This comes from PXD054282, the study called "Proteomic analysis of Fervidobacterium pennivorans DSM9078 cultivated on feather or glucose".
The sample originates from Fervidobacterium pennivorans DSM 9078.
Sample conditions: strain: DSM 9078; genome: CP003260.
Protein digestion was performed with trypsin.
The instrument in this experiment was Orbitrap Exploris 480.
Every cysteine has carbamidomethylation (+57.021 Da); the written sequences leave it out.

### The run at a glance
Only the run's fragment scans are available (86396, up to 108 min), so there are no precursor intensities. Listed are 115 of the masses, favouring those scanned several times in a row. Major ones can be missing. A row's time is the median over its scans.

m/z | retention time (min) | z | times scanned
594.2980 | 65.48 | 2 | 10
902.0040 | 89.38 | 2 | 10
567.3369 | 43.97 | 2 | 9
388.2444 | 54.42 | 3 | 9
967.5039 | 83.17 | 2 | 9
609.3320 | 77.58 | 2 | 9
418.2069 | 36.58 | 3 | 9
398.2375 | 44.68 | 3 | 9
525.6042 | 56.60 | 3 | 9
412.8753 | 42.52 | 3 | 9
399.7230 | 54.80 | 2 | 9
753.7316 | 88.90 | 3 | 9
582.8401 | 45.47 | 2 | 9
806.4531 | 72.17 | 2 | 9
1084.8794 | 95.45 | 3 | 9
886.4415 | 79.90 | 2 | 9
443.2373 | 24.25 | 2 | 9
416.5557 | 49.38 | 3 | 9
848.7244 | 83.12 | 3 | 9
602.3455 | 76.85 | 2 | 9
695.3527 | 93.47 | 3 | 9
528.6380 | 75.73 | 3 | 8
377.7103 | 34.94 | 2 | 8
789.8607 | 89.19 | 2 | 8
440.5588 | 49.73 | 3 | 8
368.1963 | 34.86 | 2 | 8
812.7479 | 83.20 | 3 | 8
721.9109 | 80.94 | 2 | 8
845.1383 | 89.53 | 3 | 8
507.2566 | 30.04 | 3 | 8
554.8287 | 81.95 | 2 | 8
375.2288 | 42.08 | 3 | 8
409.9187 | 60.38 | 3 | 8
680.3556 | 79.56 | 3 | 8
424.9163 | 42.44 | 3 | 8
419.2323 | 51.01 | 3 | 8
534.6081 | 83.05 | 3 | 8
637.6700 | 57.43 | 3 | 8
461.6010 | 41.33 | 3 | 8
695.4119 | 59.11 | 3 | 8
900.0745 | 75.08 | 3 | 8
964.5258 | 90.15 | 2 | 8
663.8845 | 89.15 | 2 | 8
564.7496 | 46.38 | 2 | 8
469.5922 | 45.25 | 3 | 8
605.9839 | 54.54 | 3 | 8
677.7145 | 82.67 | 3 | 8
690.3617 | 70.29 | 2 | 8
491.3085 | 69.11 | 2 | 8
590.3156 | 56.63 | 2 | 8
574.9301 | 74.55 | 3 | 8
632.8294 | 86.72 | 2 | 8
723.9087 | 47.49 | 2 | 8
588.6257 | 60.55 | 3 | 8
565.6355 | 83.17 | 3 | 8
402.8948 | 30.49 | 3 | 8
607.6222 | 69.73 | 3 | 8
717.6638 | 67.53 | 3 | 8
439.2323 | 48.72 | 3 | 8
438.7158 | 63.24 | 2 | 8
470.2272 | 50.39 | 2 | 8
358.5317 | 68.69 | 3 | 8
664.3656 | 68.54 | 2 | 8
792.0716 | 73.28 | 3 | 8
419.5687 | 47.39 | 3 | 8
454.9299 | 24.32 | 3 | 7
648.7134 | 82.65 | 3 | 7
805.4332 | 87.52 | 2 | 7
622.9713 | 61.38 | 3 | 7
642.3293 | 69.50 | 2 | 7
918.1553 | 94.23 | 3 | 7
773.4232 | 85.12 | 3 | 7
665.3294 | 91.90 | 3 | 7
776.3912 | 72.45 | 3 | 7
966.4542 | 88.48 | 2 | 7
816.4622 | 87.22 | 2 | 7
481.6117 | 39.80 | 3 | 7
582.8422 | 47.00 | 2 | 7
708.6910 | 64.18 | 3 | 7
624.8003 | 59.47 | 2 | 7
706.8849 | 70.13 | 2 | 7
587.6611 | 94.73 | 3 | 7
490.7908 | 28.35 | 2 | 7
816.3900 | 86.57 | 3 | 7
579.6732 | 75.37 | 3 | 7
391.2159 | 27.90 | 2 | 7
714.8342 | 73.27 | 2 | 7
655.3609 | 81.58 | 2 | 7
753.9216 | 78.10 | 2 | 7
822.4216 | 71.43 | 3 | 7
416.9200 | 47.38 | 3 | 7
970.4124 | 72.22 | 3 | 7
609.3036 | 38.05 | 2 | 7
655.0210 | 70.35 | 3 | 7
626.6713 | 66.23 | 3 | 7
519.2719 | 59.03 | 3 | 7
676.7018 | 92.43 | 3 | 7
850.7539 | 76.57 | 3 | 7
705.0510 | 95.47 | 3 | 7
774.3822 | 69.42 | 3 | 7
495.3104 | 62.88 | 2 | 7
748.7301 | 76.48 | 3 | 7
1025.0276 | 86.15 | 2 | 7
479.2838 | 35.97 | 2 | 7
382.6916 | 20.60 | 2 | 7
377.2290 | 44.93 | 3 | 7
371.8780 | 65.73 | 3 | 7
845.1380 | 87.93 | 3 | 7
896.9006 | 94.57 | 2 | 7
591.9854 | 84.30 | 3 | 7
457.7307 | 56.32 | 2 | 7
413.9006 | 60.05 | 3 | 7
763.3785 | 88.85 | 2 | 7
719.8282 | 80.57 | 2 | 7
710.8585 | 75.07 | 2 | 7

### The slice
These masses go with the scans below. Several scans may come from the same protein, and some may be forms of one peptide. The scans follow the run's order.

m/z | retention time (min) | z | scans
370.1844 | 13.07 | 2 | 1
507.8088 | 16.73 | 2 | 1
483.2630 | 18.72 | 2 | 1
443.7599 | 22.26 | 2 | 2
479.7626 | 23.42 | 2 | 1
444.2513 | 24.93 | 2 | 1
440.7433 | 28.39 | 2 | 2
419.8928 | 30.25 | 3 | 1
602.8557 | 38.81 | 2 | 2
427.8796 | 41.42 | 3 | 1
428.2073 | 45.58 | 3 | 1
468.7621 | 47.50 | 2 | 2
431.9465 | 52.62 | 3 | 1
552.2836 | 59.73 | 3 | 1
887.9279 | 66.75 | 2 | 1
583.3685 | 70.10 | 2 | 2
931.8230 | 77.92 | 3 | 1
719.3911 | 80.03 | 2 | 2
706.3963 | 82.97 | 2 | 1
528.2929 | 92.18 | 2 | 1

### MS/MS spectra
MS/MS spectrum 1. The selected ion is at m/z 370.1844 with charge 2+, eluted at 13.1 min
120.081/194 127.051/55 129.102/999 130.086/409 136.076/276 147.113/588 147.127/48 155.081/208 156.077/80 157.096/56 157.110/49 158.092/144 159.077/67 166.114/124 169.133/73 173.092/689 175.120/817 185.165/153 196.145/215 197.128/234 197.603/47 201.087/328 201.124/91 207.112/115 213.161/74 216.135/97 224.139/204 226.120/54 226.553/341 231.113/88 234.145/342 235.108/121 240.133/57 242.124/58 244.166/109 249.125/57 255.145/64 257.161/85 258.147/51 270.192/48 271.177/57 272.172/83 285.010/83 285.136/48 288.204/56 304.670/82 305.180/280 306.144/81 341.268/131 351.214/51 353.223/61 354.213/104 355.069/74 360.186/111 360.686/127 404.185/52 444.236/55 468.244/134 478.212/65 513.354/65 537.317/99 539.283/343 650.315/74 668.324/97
Peptide matches:
* AEAYASK, 0.99
Peak labels: 129.102 [y1-H2O], 173.092 [a2], 147.113 [y1], 130.086 [y1-NH3], 539.283 [y5], 234.145 [y2], 201.087 [b2], 305.180 [y3], 136.076 [imm Y], 468.244 [y4], 216.135 [y2-H2O], 668.324 [y6], 306.144 [internal AYA], 650.315 [y6-H2O]

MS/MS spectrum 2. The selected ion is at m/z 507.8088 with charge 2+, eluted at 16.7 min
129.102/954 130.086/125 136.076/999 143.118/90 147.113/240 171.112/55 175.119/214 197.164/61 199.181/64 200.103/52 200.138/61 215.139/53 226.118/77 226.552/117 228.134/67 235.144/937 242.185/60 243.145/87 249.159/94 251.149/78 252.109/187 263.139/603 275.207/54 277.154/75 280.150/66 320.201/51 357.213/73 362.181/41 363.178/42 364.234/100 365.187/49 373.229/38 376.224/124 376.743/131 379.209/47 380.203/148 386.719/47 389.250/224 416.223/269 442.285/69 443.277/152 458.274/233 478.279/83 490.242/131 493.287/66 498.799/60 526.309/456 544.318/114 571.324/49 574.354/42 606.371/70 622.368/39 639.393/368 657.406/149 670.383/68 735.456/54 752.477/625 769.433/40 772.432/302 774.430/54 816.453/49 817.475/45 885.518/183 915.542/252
Peptide matches:
* VYLIHNKK, 0.99
Peak labels: 136.076 [imm Y], 129.102 [y1-H2O], 235.144 [a2], 752.477 [y6], 263.139 [b2], 526.309 [y4], 639.393 [y5], 915.542 [y7], 147.113 [y1], 458.274 [y7++], 389.250 [y3], 252.109 [internal HN], 380.203 [internal HNK], 376.743 [y6++], 130.086 [y1-NH3], 376.224 [b3], 364.234 [internal LIH], 249.159 [internal YL-CO], 243.145 [internal NK], 478.279 [internal LIHN], 251.149 [internal IH], 277.154 [internal YL], 493.287 [internal IHNK], 498.799 [p-H2O++], 735.456 [y6-NH3], 275.207 [y2], 320.201 [y5++], 622.368 [y5-NH3]

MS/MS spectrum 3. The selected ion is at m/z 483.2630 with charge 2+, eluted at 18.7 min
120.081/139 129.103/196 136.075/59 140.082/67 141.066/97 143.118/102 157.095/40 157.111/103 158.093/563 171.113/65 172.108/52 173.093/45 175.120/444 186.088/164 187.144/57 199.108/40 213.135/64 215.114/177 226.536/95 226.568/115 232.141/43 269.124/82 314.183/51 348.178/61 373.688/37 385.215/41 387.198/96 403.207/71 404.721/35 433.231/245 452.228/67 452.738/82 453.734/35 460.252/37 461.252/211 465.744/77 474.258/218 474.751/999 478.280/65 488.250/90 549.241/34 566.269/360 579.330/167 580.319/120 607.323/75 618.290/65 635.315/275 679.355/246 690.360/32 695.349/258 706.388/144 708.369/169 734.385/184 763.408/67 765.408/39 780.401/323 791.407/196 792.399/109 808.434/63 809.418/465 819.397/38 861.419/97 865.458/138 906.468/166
Peptide matches:
* RTETFVGR, 0.99
Peak labels: 474.751 [p-NH3++], 158.093 [y1-NH3], 809.418 [y7], 175.120 [y1], 635.315 [b5], 474.258 [p-H2O++], 461.252 [y4-NH3], 791.407 [b7], 734.385 [b6], 215.114 [y2-NH3], 708.369 [y6], 579.330 [y5], 706.388 [a6], 120.081 [imm F], 792.399 [y7-NH3], 157.111 [y1-H2O], 387.198 [b3], 488.250 [b4], 607.323 [a5], 763.408 [a7], 478.280 [y4], 618.290 [b5-NH3], 314.183 [y3-NH3], 232.141 [y2], 460.252 [a4], 690.360 [y6-H2O]
Likely interfering peptide: NATIYNNR [z=2] - 186.088 [b2], 403.207 [y3], 566.269 [y4], 679.355 [y5], 780.401 [y6]

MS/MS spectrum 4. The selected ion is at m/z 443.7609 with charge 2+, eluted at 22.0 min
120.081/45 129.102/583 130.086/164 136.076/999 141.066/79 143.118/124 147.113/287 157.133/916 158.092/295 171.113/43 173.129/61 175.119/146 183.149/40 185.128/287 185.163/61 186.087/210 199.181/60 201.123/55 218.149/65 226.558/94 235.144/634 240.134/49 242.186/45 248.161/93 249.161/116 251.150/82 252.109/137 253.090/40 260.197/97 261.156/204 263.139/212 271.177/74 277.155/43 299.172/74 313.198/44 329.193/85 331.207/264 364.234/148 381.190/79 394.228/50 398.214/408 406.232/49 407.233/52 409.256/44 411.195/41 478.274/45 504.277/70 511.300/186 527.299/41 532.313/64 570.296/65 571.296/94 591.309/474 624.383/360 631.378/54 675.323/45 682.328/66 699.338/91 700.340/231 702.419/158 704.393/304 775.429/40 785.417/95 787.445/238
Against scan 2, the neutral mass is about 128.10 Da lighter. Shared peaks include scan 2's b2 and y1. Moved by the same mass: scan 2's y3 to 261.156 (y2 here), y4 to 398.214 (y3 here), y5 to 511.300 (y4 here), y6 to 624.383 (y5 here), y7 to 787.445 (y6 here).
Peptide matches:
* VYLIHNK, 0.99
Peak labels: 136.076 [imm Y], 235.144 [a2], 129.102 [y1-H2O], 398.214 [y3], 624.383 [y5], 147.113 [y1], 787.445 [y6], 263.139 [b2], 261.156 [y2], 511.300 [y4], 130.086 [y1-NH3], 364.234 [internal LIH], 381.190 [y3-NH3], 394.228 [y6++], 478.274 [internal LIHN], 527.299 [internal YLIH]

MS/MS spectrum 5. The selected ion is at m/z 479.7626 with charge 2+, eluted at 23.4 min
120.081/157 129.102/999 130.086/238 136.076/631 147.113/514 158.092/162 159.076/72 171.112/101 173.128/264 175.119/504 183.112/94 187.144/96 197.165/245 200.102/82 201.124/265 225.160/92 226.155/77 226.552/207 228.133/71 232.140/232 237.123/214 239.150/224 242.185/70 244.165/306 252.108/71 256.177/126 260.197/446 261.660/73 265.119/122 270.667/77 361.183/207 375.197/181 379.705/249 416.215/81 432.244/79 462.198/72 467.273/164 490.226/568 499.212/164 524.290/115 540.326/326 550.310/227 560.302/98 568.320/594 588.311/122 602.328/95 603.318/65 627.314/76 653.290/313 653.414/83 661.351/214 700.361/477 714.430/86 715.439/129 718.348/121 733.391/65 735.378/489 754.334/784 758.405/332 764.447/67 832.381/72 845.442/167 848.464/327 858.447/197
Peptide matches:
* ISPTQGDLK, 0.99
Peak labels: 129.102 [y1-H2O], 147.113 [y1], 260.197 [y2], 758.405 [y7], 201.124 [b2], 173.128 [a2], 379.705 [y7++], 130.086 [y1-NH3], 661.351 [y6], 845.442 [y8], 499.212 [internal PTQGD], 560.302 [y5], 183.112 [b2-H2O], 432.244 [y4], 242.185 [y2-H2O]
Likely interfering peptide: VRPNTITYEEGR [z=3] - 175.119 [y1], 232.140 [y2], 256.177 [b2], 361.183 [y3], 467.273 [b4], 490.226 [y4], 568.320 [b5], 653.290 [y5], 754.334 [y6]

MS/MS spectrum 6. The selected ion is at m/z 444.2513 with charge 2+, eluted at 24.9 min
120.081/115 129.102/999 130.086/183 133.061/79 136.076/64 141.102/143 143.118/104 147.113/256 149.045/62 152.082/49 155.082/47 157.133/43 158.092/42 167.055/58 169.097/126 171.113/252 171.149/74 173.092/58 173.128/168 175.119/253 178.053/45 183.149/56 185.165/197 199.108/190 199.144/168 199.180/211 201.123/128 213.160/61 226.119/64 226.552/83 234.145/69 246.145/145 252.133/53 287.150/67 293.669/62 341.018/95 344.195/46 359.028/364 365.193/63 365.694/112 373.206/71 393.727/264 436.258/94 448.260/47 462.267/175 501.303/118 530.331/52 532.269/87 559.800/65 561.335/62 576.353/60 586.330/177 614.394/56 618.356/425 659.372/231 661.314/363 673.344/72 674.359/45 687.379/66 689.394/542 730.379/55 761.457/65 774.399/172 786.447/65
Peptide matches:
* TPAGVSISR, 0.99
Peak labels: 689.394 [y7], 618.356 [y6], 393.727 [y8++], 175.119 [y1], 171.113 [a2], 199.108 [b2], 462.267 [y4], 786.447 [y8], 226.119 [internal PAG], 561.335 [y5], 252.133 [b3-H2O], 158.092 [y1-NH3]

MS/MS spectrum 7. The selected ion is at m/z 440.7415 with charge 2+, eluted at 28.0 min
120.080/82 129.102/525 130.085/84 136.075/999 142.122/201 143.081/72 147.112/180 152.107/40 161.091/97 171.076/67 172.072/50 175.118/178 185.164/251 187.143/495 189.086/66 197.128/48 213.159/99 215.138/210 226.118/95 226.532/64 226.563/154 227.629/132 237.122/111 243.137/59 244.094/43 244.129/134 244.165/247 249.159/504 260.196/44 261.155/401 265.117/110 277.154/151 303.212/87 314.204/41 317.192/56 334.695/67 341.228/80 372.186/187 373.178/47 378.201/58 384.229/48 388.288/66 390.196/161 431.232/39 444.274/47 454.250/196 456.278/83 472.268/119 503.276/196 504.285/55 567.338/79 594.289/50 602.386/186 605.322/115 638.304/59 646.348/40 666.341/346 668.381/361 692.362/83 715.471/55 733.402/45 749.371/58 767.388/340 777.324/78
Peptide matches:
* ITYLENK, 0.99
Peak labels: 136.075 [imm Y], 129.102 [y1-H2O], 249.159 [internal YL-CO], 187.143 [a2], 261.155 [y2], 666.341 [y5], 767.388 [y6], 215.138 [b2], 503.276 [y4], 372.186 [y3-H2O], 147.112 [y1], 390.196 [y3], 277.154 [internal YL], 244.129 [y2-NH3], 237.122 [internal TY-CO], 265.117 [internal TY], 130.085 [y1-NH3], 243.137 [y4-H2O++], 378.201 [b3], 749.371 [y6-H2O], 197.128 [b2-H2O], 244.094 [internal EN]

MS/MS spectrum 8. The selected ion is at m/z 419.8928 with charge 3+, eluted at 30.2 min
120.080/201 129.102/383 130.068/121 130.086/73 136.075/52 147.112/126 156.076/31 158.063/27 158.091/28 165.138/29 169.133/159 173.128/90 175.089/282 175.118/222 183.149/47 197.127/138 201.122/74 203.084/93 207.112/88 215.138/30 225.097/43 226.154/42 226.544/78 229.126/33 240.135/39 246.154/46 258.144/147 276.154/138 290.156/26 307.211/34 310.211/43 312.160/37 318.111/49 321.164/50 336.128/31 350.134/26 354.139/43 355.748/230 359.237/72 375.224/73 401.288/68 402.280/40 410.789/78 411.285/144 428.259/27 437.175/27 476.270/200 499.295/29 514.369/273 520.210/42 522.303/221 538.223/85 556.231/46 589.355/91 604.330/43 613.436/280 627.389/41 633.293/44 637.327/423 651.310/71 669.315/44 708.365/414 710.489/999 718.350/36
Peptide matches:
* TN[+0.9840]HTTIITVEK, 0.98
Peak labels: 129.102 [y1-H2O], 476.270 [y4], 258.144 [y2-H2O], 276.154 [y2], 147.112 [y1], 130.068 [y2-NH3++], 589.355 [y5], 538.223 [b5-H2O], 130.086 [y1-NH3], 375.224 [y3], 651.310 [b6-H2O], 556.231 [b5], 669.315 [b6], 354.139 [b3], 336.128 [b3-H2O], 437.175 [b4-H2O]

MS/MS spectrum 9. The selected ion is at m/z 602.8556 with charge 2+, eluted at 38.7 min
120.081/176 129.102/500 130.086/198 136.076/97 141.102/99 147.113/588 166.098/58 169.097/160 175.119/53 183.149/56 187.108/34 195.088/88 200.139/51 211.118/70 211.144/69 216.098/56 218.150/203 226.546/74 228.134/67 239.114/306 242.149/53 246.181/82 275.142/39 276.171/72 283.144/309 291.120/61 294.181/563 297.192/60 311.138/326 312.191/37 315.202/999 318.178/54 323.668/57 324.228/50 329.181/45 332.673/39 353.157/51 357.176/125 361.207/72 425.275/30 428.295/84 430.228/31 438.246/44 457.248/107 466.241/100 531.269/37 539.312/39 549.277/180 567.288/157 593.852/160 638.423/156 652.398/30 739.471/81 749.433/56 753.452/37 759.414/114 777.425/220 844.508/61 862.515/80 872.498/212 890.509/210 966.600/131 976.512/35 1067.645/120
Peptide matches:
* HTNITPLLPAK, 0.99
Peak labels: 315.202 [y3], 147.113 [y1], 294.181 [internal ITP-H2O], 129.102 [y1-H2O], 239.114 [b2], 777.425 [b7], 872.498 [b8-H2O], 890.509 [b8], 218.150 [y2], 130.086 [y1-NH3], 549.277 [b5-H2O], 593.852 [p-H2O++], 169.097 [internal PA], 567.288 [b5], 638.423 [y6], 966.600 [y9], 1067.645 [y10], 759.414 [b7-H2O], 466.241 [b4], 141.102 [internal PA-CO], 739.471 [y7], 862.515 [a8], 211.118 [a2], 211.144 [internal PL], 228.134 [internal NI], 297.192 [y3-H2O], 323.668 [b6-H2O++], 183.149 [internal PL-CO], 216.098 [internal TN], 749.433 [a7], 353.157 [b3], 200.139 [y2-H2O], 324.228 [internal PLL], 329.181 [internal TNI], 438.246 [a4], 332.673 [b6++], 275.142 [b5-H2O++], 312.191 [internal ITP], 430.228 [internal TNIT], 425.275 [internal ITPL]

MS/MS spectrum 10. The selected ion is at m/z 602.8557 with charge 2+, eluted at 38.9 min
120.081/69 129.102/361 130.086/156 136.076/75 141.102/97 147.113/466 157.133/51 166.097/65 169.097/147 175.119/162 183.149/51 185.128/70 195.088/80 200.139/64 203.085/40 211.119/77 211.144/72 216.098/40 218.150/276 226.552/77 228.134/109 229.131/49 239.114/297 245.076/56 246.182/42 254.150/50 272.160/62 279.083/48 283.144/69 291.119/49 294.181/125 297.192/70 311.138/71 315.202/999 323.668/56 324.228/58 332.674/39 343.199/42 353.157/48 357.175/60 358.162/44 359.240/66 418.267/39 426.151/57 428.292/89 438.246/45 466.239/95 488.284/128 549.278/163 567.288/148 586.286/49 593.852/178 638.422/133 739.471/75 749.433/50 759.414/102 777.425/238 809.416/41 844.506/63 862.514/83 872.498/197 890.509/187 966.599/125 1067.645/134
The same precursor as scan 9 and at about the same time. Shared peaks include that scan's b8, y1, y2, y3, y6, y7, y9 and y10.
Peptide matches:
* HTNITPLLPAK, 0.99
Peak labels: 315.202 [y3], 147.113 [y1], 129.102 [y1-H2O], 239.114 [b2], 218.150 [y2], 777.425 [b7], 872.498 [b8-H2O], 890.509 [b8], 593.852 [p-H2O++], 549.278 [b5-H2O], 130.086 [y1-NH3], 567.288 [b5], 169.097 [internal PA], 1067.645 [y10], 638.422 [y6], 966.599 [y9], 228.134 [internal NI], 759.414 [b7-H2O], 141.102 [internal PA-CO], 466.239 [b4], 862.514 [a8], 211.119 [a2], 739.471 [y7], 211.144 [internal PL], 297.192 [y3-H2O], 200.139 [y2-H2O], 324.228 [internal PLL], 323.668 [b6-H2O++], 183.149 [internal PL-CO], 749.433 [a7], 353.157 [b3], 438.246 [a4], 216.098 [internal TN], 332.674 [b6++], 418.267 [y8-NH3++]

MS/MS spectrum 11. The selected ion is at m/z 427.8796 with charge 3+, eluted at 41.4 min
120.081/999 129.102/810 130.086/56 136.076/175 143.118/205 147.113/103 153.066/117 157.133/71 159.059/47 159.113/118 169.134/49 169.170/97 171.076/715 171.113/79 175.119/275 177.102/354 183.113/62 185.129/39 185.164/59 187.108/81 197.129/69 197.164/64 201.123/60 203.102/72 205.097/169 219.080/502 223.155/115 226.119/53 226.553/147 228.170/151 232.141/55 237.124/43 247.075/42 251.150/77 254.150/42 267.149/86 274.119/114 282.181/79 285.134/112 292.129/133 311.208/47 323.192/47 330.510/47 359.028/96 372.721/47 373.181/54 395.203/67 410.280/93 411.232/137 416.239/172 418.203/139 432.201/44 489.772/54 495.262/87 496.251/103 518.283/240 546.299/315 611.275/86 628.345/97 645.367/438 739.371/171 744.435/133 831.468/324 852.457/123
Peptide matches:
* DMGFSVVKNER, 0.99
Peak labels: 120.081 [imm F], 219.080 [a2], 645.367 [y5], 831.468 [y7], 546.299 [y4], 175.119 [y1], 518.283 [y9++], 416.239 [y7++], 418.203 [y3], 292.129 [internal GFS], 744.435 [y6], 274.119 [internal GFS-H2O], 628.345 [y5-NH3], 489.772 [y8++], 372.721 [y6++], 247.075 [b2]

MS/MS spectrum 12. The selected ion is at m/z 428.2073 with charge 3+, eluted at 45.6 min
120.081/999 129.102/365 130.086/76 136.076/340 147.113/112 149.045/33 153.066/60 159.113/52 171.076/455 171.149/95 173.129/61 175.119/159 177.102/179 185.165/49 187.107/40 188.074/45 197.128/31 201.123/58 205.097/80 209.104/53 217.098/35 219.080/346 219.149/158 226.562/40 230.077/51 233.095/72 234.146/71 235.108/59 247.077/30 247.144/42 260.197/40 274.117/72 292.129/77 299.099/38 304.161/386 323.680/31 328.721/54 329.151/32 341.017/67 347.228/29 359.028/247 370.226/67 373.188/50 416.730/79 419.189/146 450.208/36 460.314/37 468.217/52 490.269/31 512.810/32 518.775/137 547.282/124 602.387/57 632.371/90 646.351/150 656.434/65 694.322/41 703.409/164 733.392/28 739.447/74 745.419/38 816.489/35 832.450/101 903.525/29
Compared with scan 11, this peptide measures about 0.98 Da heavier. Shared peaks include scan 11's b2 and y1. Moved by the same mass: that scan's y3 to 419.189, y4 to 547.282, y5 to 646.351, y6 to 745.419, y7 to 832.450.
Peptide matches:
* DMGFSVVKN[+0.9840]ER, 0.99
Peak labels: 120.081 [imm F], 304.161 [y2], 219.080 [a2], 175.119 [y1], 646.351 [y5], 419.189 [y3], 518.775 [y9++], 547.282 [y4], 832.450 [y7], 416.730 [y7++], 292.129 [internal GFS], 274.117 [internal GFS-H2O], 745.419 [y6], 323.680 [y5++], 490.269 [y8++], 247.077 [b2]

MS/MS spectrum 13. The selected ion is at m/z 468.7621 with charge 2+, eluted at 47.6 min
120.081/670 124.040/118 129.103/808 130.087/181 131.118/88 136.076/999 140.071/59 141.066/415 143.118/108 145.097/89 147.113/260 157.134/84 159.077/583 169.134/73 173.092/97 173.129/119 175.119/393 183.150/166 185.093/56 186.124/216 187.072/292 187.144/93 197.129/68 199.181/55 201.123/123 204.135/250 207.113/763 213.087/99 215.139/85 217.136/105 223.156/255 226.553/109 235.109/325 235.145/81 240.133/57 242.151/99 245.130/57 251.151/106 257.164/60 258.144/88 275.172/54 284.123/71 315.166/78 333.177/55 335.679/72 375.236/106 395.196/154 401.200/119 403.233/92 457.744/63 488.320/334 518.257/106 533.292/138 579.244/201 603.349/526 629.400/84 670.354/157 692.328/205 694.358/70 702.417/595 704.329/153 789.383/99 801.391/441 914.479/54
Peptide matches:
* AYVDITVR, 0.99
Peak labels: 136.076 [imm Y], 207.113 [a2], 702.417 [y6], 603.349 [y5], 175.119 [y1], 488.320 [y4], 235.109 [b2], 375.236 [y3], 257.164 [y2-NH3]

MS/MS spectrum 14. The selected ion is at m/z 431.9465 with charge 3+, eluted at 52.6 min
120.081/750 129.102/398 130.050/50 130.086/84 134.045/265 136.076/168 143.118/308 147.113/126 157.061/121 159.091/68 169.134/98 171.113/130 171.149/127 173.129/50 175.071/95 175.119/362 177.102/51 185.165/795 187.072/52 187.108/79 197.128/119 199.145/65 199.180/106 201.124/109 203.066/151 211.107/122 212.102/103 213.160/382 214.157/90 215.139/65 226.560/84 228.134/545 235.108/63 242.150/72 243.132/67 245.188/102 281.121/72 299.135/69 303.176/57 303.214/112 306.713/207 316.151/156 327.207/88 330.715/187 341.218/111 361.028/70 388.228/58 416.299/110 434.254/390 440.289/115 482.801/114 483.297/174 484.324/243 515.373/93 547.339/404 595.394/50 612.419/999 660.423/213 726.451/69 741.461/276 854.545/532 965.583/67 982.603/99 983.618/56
Peptide matches:
* IVVQLEPVIRK, 0.99
Peak labels: 612.419 [y5], 185.165 [a2], 854.545 [y7], 129.102 [y1-H2O], 213.160 [b2], 741.461 [y6], 306.713 [y5++], 483.297 [y8-NH3++], 147.113 [y1], 440.289 [b4], 482.801 [y8-H2O++], 303.214 [y2], 341.218 [internal VQL], 416.299 [y3], 982.603 [y8], 130.086 [y1-NH3], 965.583 [y8-NH3], 595.394 [y5-NH3]

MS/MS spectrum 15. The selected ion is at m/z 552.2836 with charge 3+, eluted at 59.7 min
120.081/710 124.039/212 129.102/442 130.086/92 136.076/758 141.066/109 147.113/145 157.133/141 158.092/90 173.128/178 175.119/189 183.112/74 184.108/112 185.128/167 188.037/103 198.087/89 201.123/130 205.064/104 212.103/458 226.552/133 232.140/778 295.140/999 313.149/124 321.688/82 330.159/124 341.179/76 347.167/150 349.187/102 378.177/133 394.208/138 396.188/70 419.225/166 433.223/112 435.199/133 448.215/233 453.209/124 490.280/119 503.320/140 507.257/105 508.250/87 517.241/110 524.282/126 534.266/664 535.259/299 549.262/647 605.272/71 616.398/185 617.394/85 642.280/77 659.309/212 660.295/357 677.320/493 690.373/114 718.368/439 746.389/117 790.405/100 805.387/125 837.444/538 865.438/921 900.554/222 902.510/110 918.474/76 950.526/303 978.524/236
Peptide matches:
* YGLRPMFIQTTDGR, 0.99
Peak labels: 865.438 [b7], 232.140 [y2], 136.076 [imm Y], 120.081 [imm F], 549.262 [y5], 837.444 [a7], 677.320 [y6], 718.368 [b6], 660.295 [y6-NH3], 950.526 [a8], 978.524 [b8], 448.215 [y4], 659.309 [y6-H2O], 175.119 [y1], 347.167 [y3], 330.159 [y6-H2O++], 490.280 [b4], 746.389 [y13++], 690.373 [a6], 433.223 [b7++], 790.405 [y7], 158.092 [y1-NH3]

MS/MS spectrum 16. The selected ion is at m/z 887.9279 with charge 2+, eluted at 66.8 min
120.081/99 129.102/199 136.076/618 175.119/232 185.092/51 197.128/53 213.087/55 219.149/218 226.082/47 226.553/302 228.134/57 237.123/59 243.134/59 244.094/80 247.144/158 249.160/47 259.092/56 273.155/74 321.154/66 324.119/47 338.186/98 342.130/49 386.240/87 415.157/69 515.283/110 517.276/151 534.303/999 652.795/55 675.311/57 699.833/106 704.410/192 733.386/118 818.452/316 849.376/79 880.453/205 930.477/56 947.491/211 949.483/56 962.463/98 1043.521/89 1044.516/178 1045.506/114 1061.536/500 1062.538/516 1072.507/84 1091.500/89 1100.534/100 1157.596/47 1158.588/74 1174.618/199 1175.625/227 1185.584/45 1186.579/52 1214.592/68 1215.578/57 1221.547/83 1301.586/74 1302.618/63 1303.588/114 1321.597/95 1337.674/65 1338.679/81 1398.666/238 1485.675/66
Peptide matches:
* VFEPSNGYFTESQLR picked at isotope +1, 0.99
Peak labels: 136.076 [imm Y], 1398.666 [y12], 175.119 [y1], 219.149 [a2], 880.453 [y7], 1044.516 [y8 13C], 247.144 [b2], 733.386 [y6], 699.833 [y12++], 1100.534 [y9], 120.081 [imm F], 1043.521 [y8], 1214.592 [y10]

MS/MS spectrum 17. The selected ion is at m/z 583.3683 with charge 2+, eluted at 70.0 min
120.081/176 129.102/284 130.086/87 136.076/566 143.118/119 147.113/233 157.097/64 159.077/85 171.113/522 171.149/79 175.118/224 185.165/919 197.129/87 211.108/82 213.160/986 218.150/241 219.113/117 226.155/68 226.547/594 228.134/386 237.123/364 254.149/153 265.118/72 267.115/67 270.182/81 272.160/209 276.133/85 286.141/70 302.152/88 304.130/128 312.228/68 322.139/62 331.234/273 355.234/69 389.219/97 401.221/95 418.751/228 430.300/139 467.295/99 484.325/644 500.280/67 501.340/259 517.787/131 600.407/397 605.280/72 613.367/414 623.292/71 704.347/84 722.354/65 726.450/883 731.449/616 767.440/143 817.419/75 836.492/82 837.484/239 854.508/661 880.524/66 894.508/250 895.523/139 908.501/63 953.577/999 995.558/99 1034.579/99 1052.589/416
Relative to scan 14, the neutral mass is about 128.10 Da lighter. Shared peaks include scan 14's b2. Shifted by that mass: that scan's y2 to 175.118 (y1 here), y5 to 484.325 (y4 here), y6 to 613.367 (y5 here), y7 to 726.450 (y6 here), y8 to 854.508 (y7 here).
Peptide matches:
* IVVQLEPVIR, 0.99
Peak labels: 953.577 [y8], 213.160 [b2], 185.165 [a2], 726.450 [y6], 854.508 [y7], 484.325 [y4], 613.367 [y5], 228.134 [internal VQ], 837.484 [y7-NH3], 418.751 [y7-H2O++], 175.118 [y1], 467.295 [y4-NH3], 197.129 [internal PV], 836.492 [y7-H2O], 312.228 [b3]
Likely interfering peptide: IGTYMVAVLAK [z=2] - 147.113 [y1], 171.113 [b2], 218.150 [y2], 272.160 [b3], 331.234 [y3], 430.300 [y4], 501.340 [y5], 600.407 [y6], 731.449 [y7], 894.508 [y8], 995.558 [y9]

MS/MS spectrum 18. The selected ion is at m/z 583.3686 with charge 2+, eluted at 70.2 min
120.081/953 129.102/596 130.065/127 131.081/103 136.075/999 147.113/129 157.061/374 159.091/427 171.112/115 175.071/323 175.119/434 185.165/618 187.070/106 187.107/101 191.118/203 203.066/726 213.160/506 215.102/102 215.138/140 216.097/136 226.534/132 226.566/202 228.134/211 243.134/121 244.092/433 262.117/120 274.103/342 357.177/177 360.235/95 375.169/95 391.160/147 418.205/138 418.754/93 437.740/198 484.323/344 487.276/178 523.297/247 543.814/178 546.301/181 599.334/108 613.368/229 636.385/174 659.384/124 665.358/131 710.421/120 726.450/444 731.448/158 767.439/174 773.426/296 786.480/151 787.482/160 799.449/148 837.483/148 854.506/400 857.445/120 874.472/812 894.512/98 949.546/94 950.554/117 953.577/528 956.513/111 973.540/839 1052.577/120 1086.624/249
Same precursor as scan 17 and at about the same time. The peaks in common include that scan's b2, y1, y4, y5, y6, y7 and y8.
Peptide matches:
* IVVQLEPVIR, 0.99
Peak labels: 185.165 [a2], 953.577 [y8], 213.160 [b2], 726.450 [y6], 175.119 [y1], 854.506 [y7], 484.323 [y4], 613.368 [y5], 837.483 [y7-NH3], 418.754 [y7-H2O++]
Likely interfering peptide: SDAFNEIVTNLKNER [z=3] - 203.066 [b2], 274.103 [b3], 418.205 [y3], 546.301 [y4], 659.384 [y5], 773.426 [y6], 874.472 [y7], 973.540 [y8], 1086.624 [y9]

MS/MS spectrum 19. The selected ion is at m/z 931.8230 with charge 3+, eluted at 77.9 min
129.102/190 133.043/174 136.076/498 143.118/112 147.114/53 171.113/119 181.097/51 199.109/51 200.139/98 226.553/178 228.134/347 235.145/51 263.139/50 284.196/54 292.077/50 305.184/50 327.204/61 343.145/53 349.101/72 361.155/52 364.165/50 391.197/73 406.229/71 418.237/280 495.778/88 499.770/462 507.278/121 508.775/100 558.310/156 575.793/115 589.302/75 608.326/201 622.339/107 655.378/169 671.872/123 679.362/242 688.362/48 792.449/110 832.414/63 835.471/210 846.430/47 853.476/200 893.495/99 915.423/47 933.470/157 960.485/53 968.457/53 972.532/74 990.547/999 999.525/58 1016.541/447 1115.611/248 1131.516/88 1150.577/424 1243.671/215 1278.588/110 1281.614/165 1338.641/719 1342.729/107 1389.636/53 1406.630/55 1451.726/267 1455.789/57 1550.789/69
Peptide matches:
* GIIKENPTYVQVLGMCPTLATTTSAK, 0.99
Peak labels: 990.547 [y10], 1338.641 [y13], 136.076 [imm Y], 499.770 [b9-H2O++], 1016.541 [b9], 1150.577 [y11], 228.134 [internal VQ], 418.237 [b8-H2O++], 1451.726 [y14], 1115.611 [b10], 679.362 [y7], 1243.671 [b11], 835.471 [b8-H2O], 608.326 [y6], 853.476 [b8], 129.102 [y1-H2O], 133.043 [imm C(cam)], 655.378 [b6], 1281.614 [y12], 558.310 [b10++], 671.872 [b12++], 507.278 [y5], 171.113 [b2], 575.793 [y11++], 143.118 [a2], 792.449 [y8], 622.339 [b11++], 1342.729 [b12], 508.775 [b9++], 893.495 [y9], 200.139 [y2-H2O], 495.778 [y10++], 589.302 [internal PTYVQ], 972.532 [y10-H2O], 391.197 [internal YVQ], 349.101 [internal GMC], 406.229 [y4], 1550.789 [y15], 327.204 [internal VQV], 999.525 [b9-NH3], 284.196 [b3], 147.114 [y1], 199.109 [internal PT], 235.145 [internal YV-CO], 181.097 [internal PT-H2O], 263.139 [internal YV], 292.077 [internal MC], 305.184 [y3], 688.362 [internal PTYVQV]

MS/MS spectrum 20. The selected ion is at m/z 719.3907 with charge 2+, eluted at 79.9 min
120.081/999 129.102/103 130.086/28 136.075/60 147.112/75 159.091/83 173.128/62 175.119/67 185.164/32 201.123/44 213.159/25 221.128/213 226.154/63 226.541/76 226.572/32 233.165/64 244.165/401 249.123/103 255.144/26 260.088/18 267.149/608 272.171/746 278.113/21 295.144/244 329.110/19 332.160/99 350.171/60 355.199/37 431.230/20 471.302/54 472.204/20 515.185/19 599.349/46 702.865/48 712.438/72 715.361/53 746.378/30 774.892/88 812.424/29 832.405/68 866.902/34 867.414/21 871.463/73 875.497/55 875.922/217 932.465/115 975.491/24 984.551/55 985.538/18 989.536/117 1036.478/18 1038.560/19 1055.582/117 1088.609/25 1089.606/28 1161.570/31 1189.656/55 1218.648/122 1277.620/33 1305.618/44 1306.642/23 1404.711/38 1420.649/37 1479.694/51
Peptide matches:
* TFTVNYIIVDPR, 0.99
Peak labels: 120.081 [imm F], 272.171 [y2], 221.128 [a2], 989.536 [y8], 249.123 [b2], 332.160 [b3-H2O], 712.438 [y6], 175.119 [y1], 173.128 [internal TV-CO], 350.171 [b3], 136.075 [imm Y], 875.497 [y7], 1189.656 [y10], 599.349 [y5], 201.123 [internal TV], 185.164 [internal IV-CO], 1089.606 [y9 13C], 255.144 [y2-NH3], 1088.609 [y9], 213.159 [internal IV], 278.113 [internal NY], 431.230 [b4-H2O]
Likely interfering peptide: FFLSDGSWYAIRPSGTEPK [z=3] - 147.112 [y1], 244.165 [y2], 295.144 [b2], 715.361 [y7], 871.463 [y8], 984.551 [y9], 1055.582 [y10], 1218.648 [y11]

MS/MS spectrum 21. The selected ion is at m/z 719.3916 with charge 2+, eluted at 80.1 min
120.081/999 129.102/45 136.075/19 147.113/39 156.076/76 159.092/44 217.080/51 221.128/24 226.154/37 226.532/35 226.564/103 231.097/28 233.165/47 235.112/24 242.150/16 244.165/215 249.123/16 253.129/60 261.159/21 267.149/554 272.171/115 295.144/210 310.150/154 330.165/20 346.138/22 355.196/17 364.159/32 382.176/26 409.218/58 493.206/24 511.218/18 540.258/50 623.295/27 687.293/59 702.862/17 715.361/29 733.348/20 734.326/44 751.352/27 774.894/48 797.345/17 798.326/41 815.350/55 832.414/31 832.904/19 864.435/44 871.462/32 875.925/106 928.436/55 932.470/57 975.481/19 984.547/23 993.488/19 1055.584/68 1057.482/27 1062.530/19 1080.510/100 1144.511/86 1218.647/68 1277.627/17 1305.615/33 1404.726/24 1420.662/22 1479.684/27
Peptide matches:
* TFTVNYIIVDPR, 0.35
* something unlisted, 0.65
Peak labels: 120.081 [imm F], 272.171 [y2], 221.128 [a2], 136.075 [imm Y], 249.123 [b2]
Likely interfering peptide: FFLSDGSWYAIRPSGTEPK [z=3] - 147.113 [y1], 244.165 [y2], 295.144 [b2], 715.361 [y7], 871.462 [y8], 984.547 [y9], 1055.584 [y10], 1218.647 [y11], 1404.726 [y12]

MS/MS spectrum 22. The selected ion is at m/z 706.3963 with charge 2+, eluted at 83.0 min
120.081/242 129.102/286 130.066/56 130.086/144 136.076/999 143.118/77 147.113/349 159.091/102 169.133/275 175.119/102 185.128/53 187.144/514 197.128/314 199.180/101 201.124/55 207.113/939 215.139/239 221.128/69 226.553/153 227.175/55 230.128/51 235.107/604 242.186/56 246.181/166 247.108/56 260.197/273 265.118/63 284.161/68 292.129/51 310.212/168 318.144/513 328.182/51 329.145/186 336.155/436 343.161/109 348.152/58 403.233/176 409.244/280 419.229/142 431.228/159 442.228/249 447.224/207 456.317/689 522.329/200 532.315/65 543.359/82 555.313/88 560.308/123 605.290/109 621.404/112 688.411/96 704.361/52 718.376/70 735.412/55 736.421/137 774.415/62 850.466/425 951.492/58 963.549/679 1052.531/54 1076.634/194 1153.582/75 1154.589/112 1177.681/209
Peptide matches:
* AYTIINDVLYVK, 0.99
Peak labels: 136.076 [imm Y], 207.113 [a2], 963.549 [y8], 235.107 [b2], 187.144 [internal TI-CO], 318.144 [b3-H2O], 336.155 [b3], 850.466 [y7], 147.113 [y1], 197.128 [internal TI-H2O], 129.102 [y1-H2O], 409.244 [y3], 442.228 [internal INDV], 215.139 [internal TI], 1177.681 [y10], 522.329 [y4], 1076.634 [y9], 329.145 [internal NDV], 246.181 [y2], 431.228 [b4-H2O], 130.086 [y1-NH3], 736.421 [y6], 343.161 [internal IND], 199.180 [internal II-CO], 265.118 [internal YT], 247.108 [internal YT-H2O], 227.175 [internal II]

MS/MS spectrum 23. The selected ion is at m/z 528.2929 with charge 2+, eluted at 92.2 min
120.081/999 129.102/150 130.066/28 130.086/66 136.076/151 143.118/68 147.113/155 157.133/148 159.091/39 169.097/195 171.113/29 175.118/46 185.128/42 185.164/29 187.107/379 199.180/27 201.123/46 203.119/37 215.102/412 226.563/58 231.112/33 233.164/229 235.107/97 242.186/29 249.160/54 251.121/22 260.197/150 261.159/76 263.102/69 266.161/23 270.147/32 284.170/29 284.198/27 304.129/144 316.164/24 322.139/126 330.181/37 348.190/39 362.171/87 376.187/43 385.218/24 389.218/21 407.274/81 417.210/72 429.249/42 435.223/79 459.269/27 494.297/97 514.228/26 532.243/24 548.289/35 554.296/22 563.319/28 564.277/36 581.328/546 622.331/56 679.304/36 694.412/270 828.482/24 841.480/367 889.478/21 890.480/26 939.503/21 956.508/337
Peptide matches:
* VDFISSFLK, 0.99
Peak labels: 120.081 [imm F], 581.328 [y5], 215.102 [b2], 187.107 [a2], 841.480 [y7], 956.508 [y8], 694.412 [y6], 233.164 [internal FI-CO], 147.113 [y1], 260.197 [y2], 129.102 [y1-H2O], 304.129 [internal SSF-H2O], 322.139 [internal SSF], 235.107 [internal SF], 494.297 [y4], 362.171 [b3], 435.223 [internal FISS], 261.159 [internal FI], 263.102 [internal DF], 130.086 [y1-NH3], 201.123 [internal IS], 376.187 [internal DFI], 348.190 [internal FIS], 330.181 [internal FIS-H2O], 242.186 [y2-H2O], 563.319 [y5-H2O]

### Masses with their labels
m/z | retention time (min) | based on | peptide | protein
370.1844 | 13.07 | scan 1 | AEAYASK | rnfE
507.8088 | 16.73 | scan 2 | VYLIHNKK | Periplasmic protein (DUF2233) (H9U9Q2)
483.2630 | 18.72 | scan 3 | RTETFVGR | Periplasmic protein (DUF2233) (H9U9Q2)
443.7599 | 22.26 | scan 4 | VYLIHNK | Periplasmic protein (DUF2233) (H9U9Q2)
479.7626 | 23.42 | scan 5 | ISPTQGDLK | Periplasmic protein (DUF2233) (H9U9Q2)
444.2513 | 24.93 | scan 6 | TPAGVSISR | Periplasmic protein (DUF2233) (H9U9Q2)
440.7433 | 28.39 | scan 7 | ITYLENK | Periplasmic protein (DUF2233) (H9U9Q2)
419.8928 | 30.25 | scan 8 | TN[+0.9840]HTTIITVEK | Periplasmic protein (DUF2233) (H9U9Q2)
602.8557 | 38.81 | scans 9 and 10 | HTNITPLLPAK | Periplasmic protein (DUF2233) (H9U9Q2)
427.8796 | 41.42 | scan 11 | DMGFSVVKNER | Periplasmic protein (DUF2233) (H9U9Q2)
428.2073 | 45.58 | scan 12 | DMGFSVVKN[+0.9840]ER | Periplasmic protein (DUF2233) (H9U9Q2)
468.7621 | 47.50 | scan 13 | AYVDITVR | Periplasmic protein (DUF2233) (H9U9Q2)
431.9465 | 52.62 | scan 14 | IVVQLEPVIRK | Periplasmic protein (DUF2233) (H9U9Q2)
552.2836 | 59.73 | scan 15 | YGLRPMFIQTTDGR | Periplasmic protein (DUF2233) (H9U9Q2)
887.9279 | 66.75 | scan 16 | VFEPSNGYFTESQLR picked at isotope +1 | Periplasmic protein (DUF2233) (H9U9Q2)
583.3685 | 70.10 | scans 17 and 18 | IVVQLEPVIR | Periplasmic protein (DUF2233) (H9U9Q2)
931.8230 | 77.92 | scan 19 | GIIKENPTYVQVLGMCPTLATTTSAK | rnfE
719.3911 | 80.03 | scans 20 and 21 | TFTVNYIIVDPR | Periplasmic protein (DUF2233) (H9U9Q2)
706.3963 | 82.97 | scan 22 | AYTIINDVLYVK | Periplasmic protein (DUF2233) (H9U9Q2)
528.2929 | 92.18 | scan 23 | VDFISSFLK | Periplasmic protein (DUF2233) (H9U9Q2)

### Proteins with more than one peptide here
- Scans 1 and 19: 2 peptides of Ion-translocating oxidoreductase complex subunit E (rnfE, H9U9Z7). These scans cover residues 11-36 and 115-121 of its 226 residues.
- Scans 2, 3, 4, 5, 6, 7, 8, 9, 10, 11, 12, 13, 14, 15, 16, 17, 18, 20, 22 and 23: 17 peptides of Periplasmic protein (DUF2233) (Ferpe_0083, H9U9Q2). These scans cover residues 34-67, 87-107, 158-186, 193-210, 216-246, 294-307 and 313-320 of its 525 residues. Scan 21 may belong here too.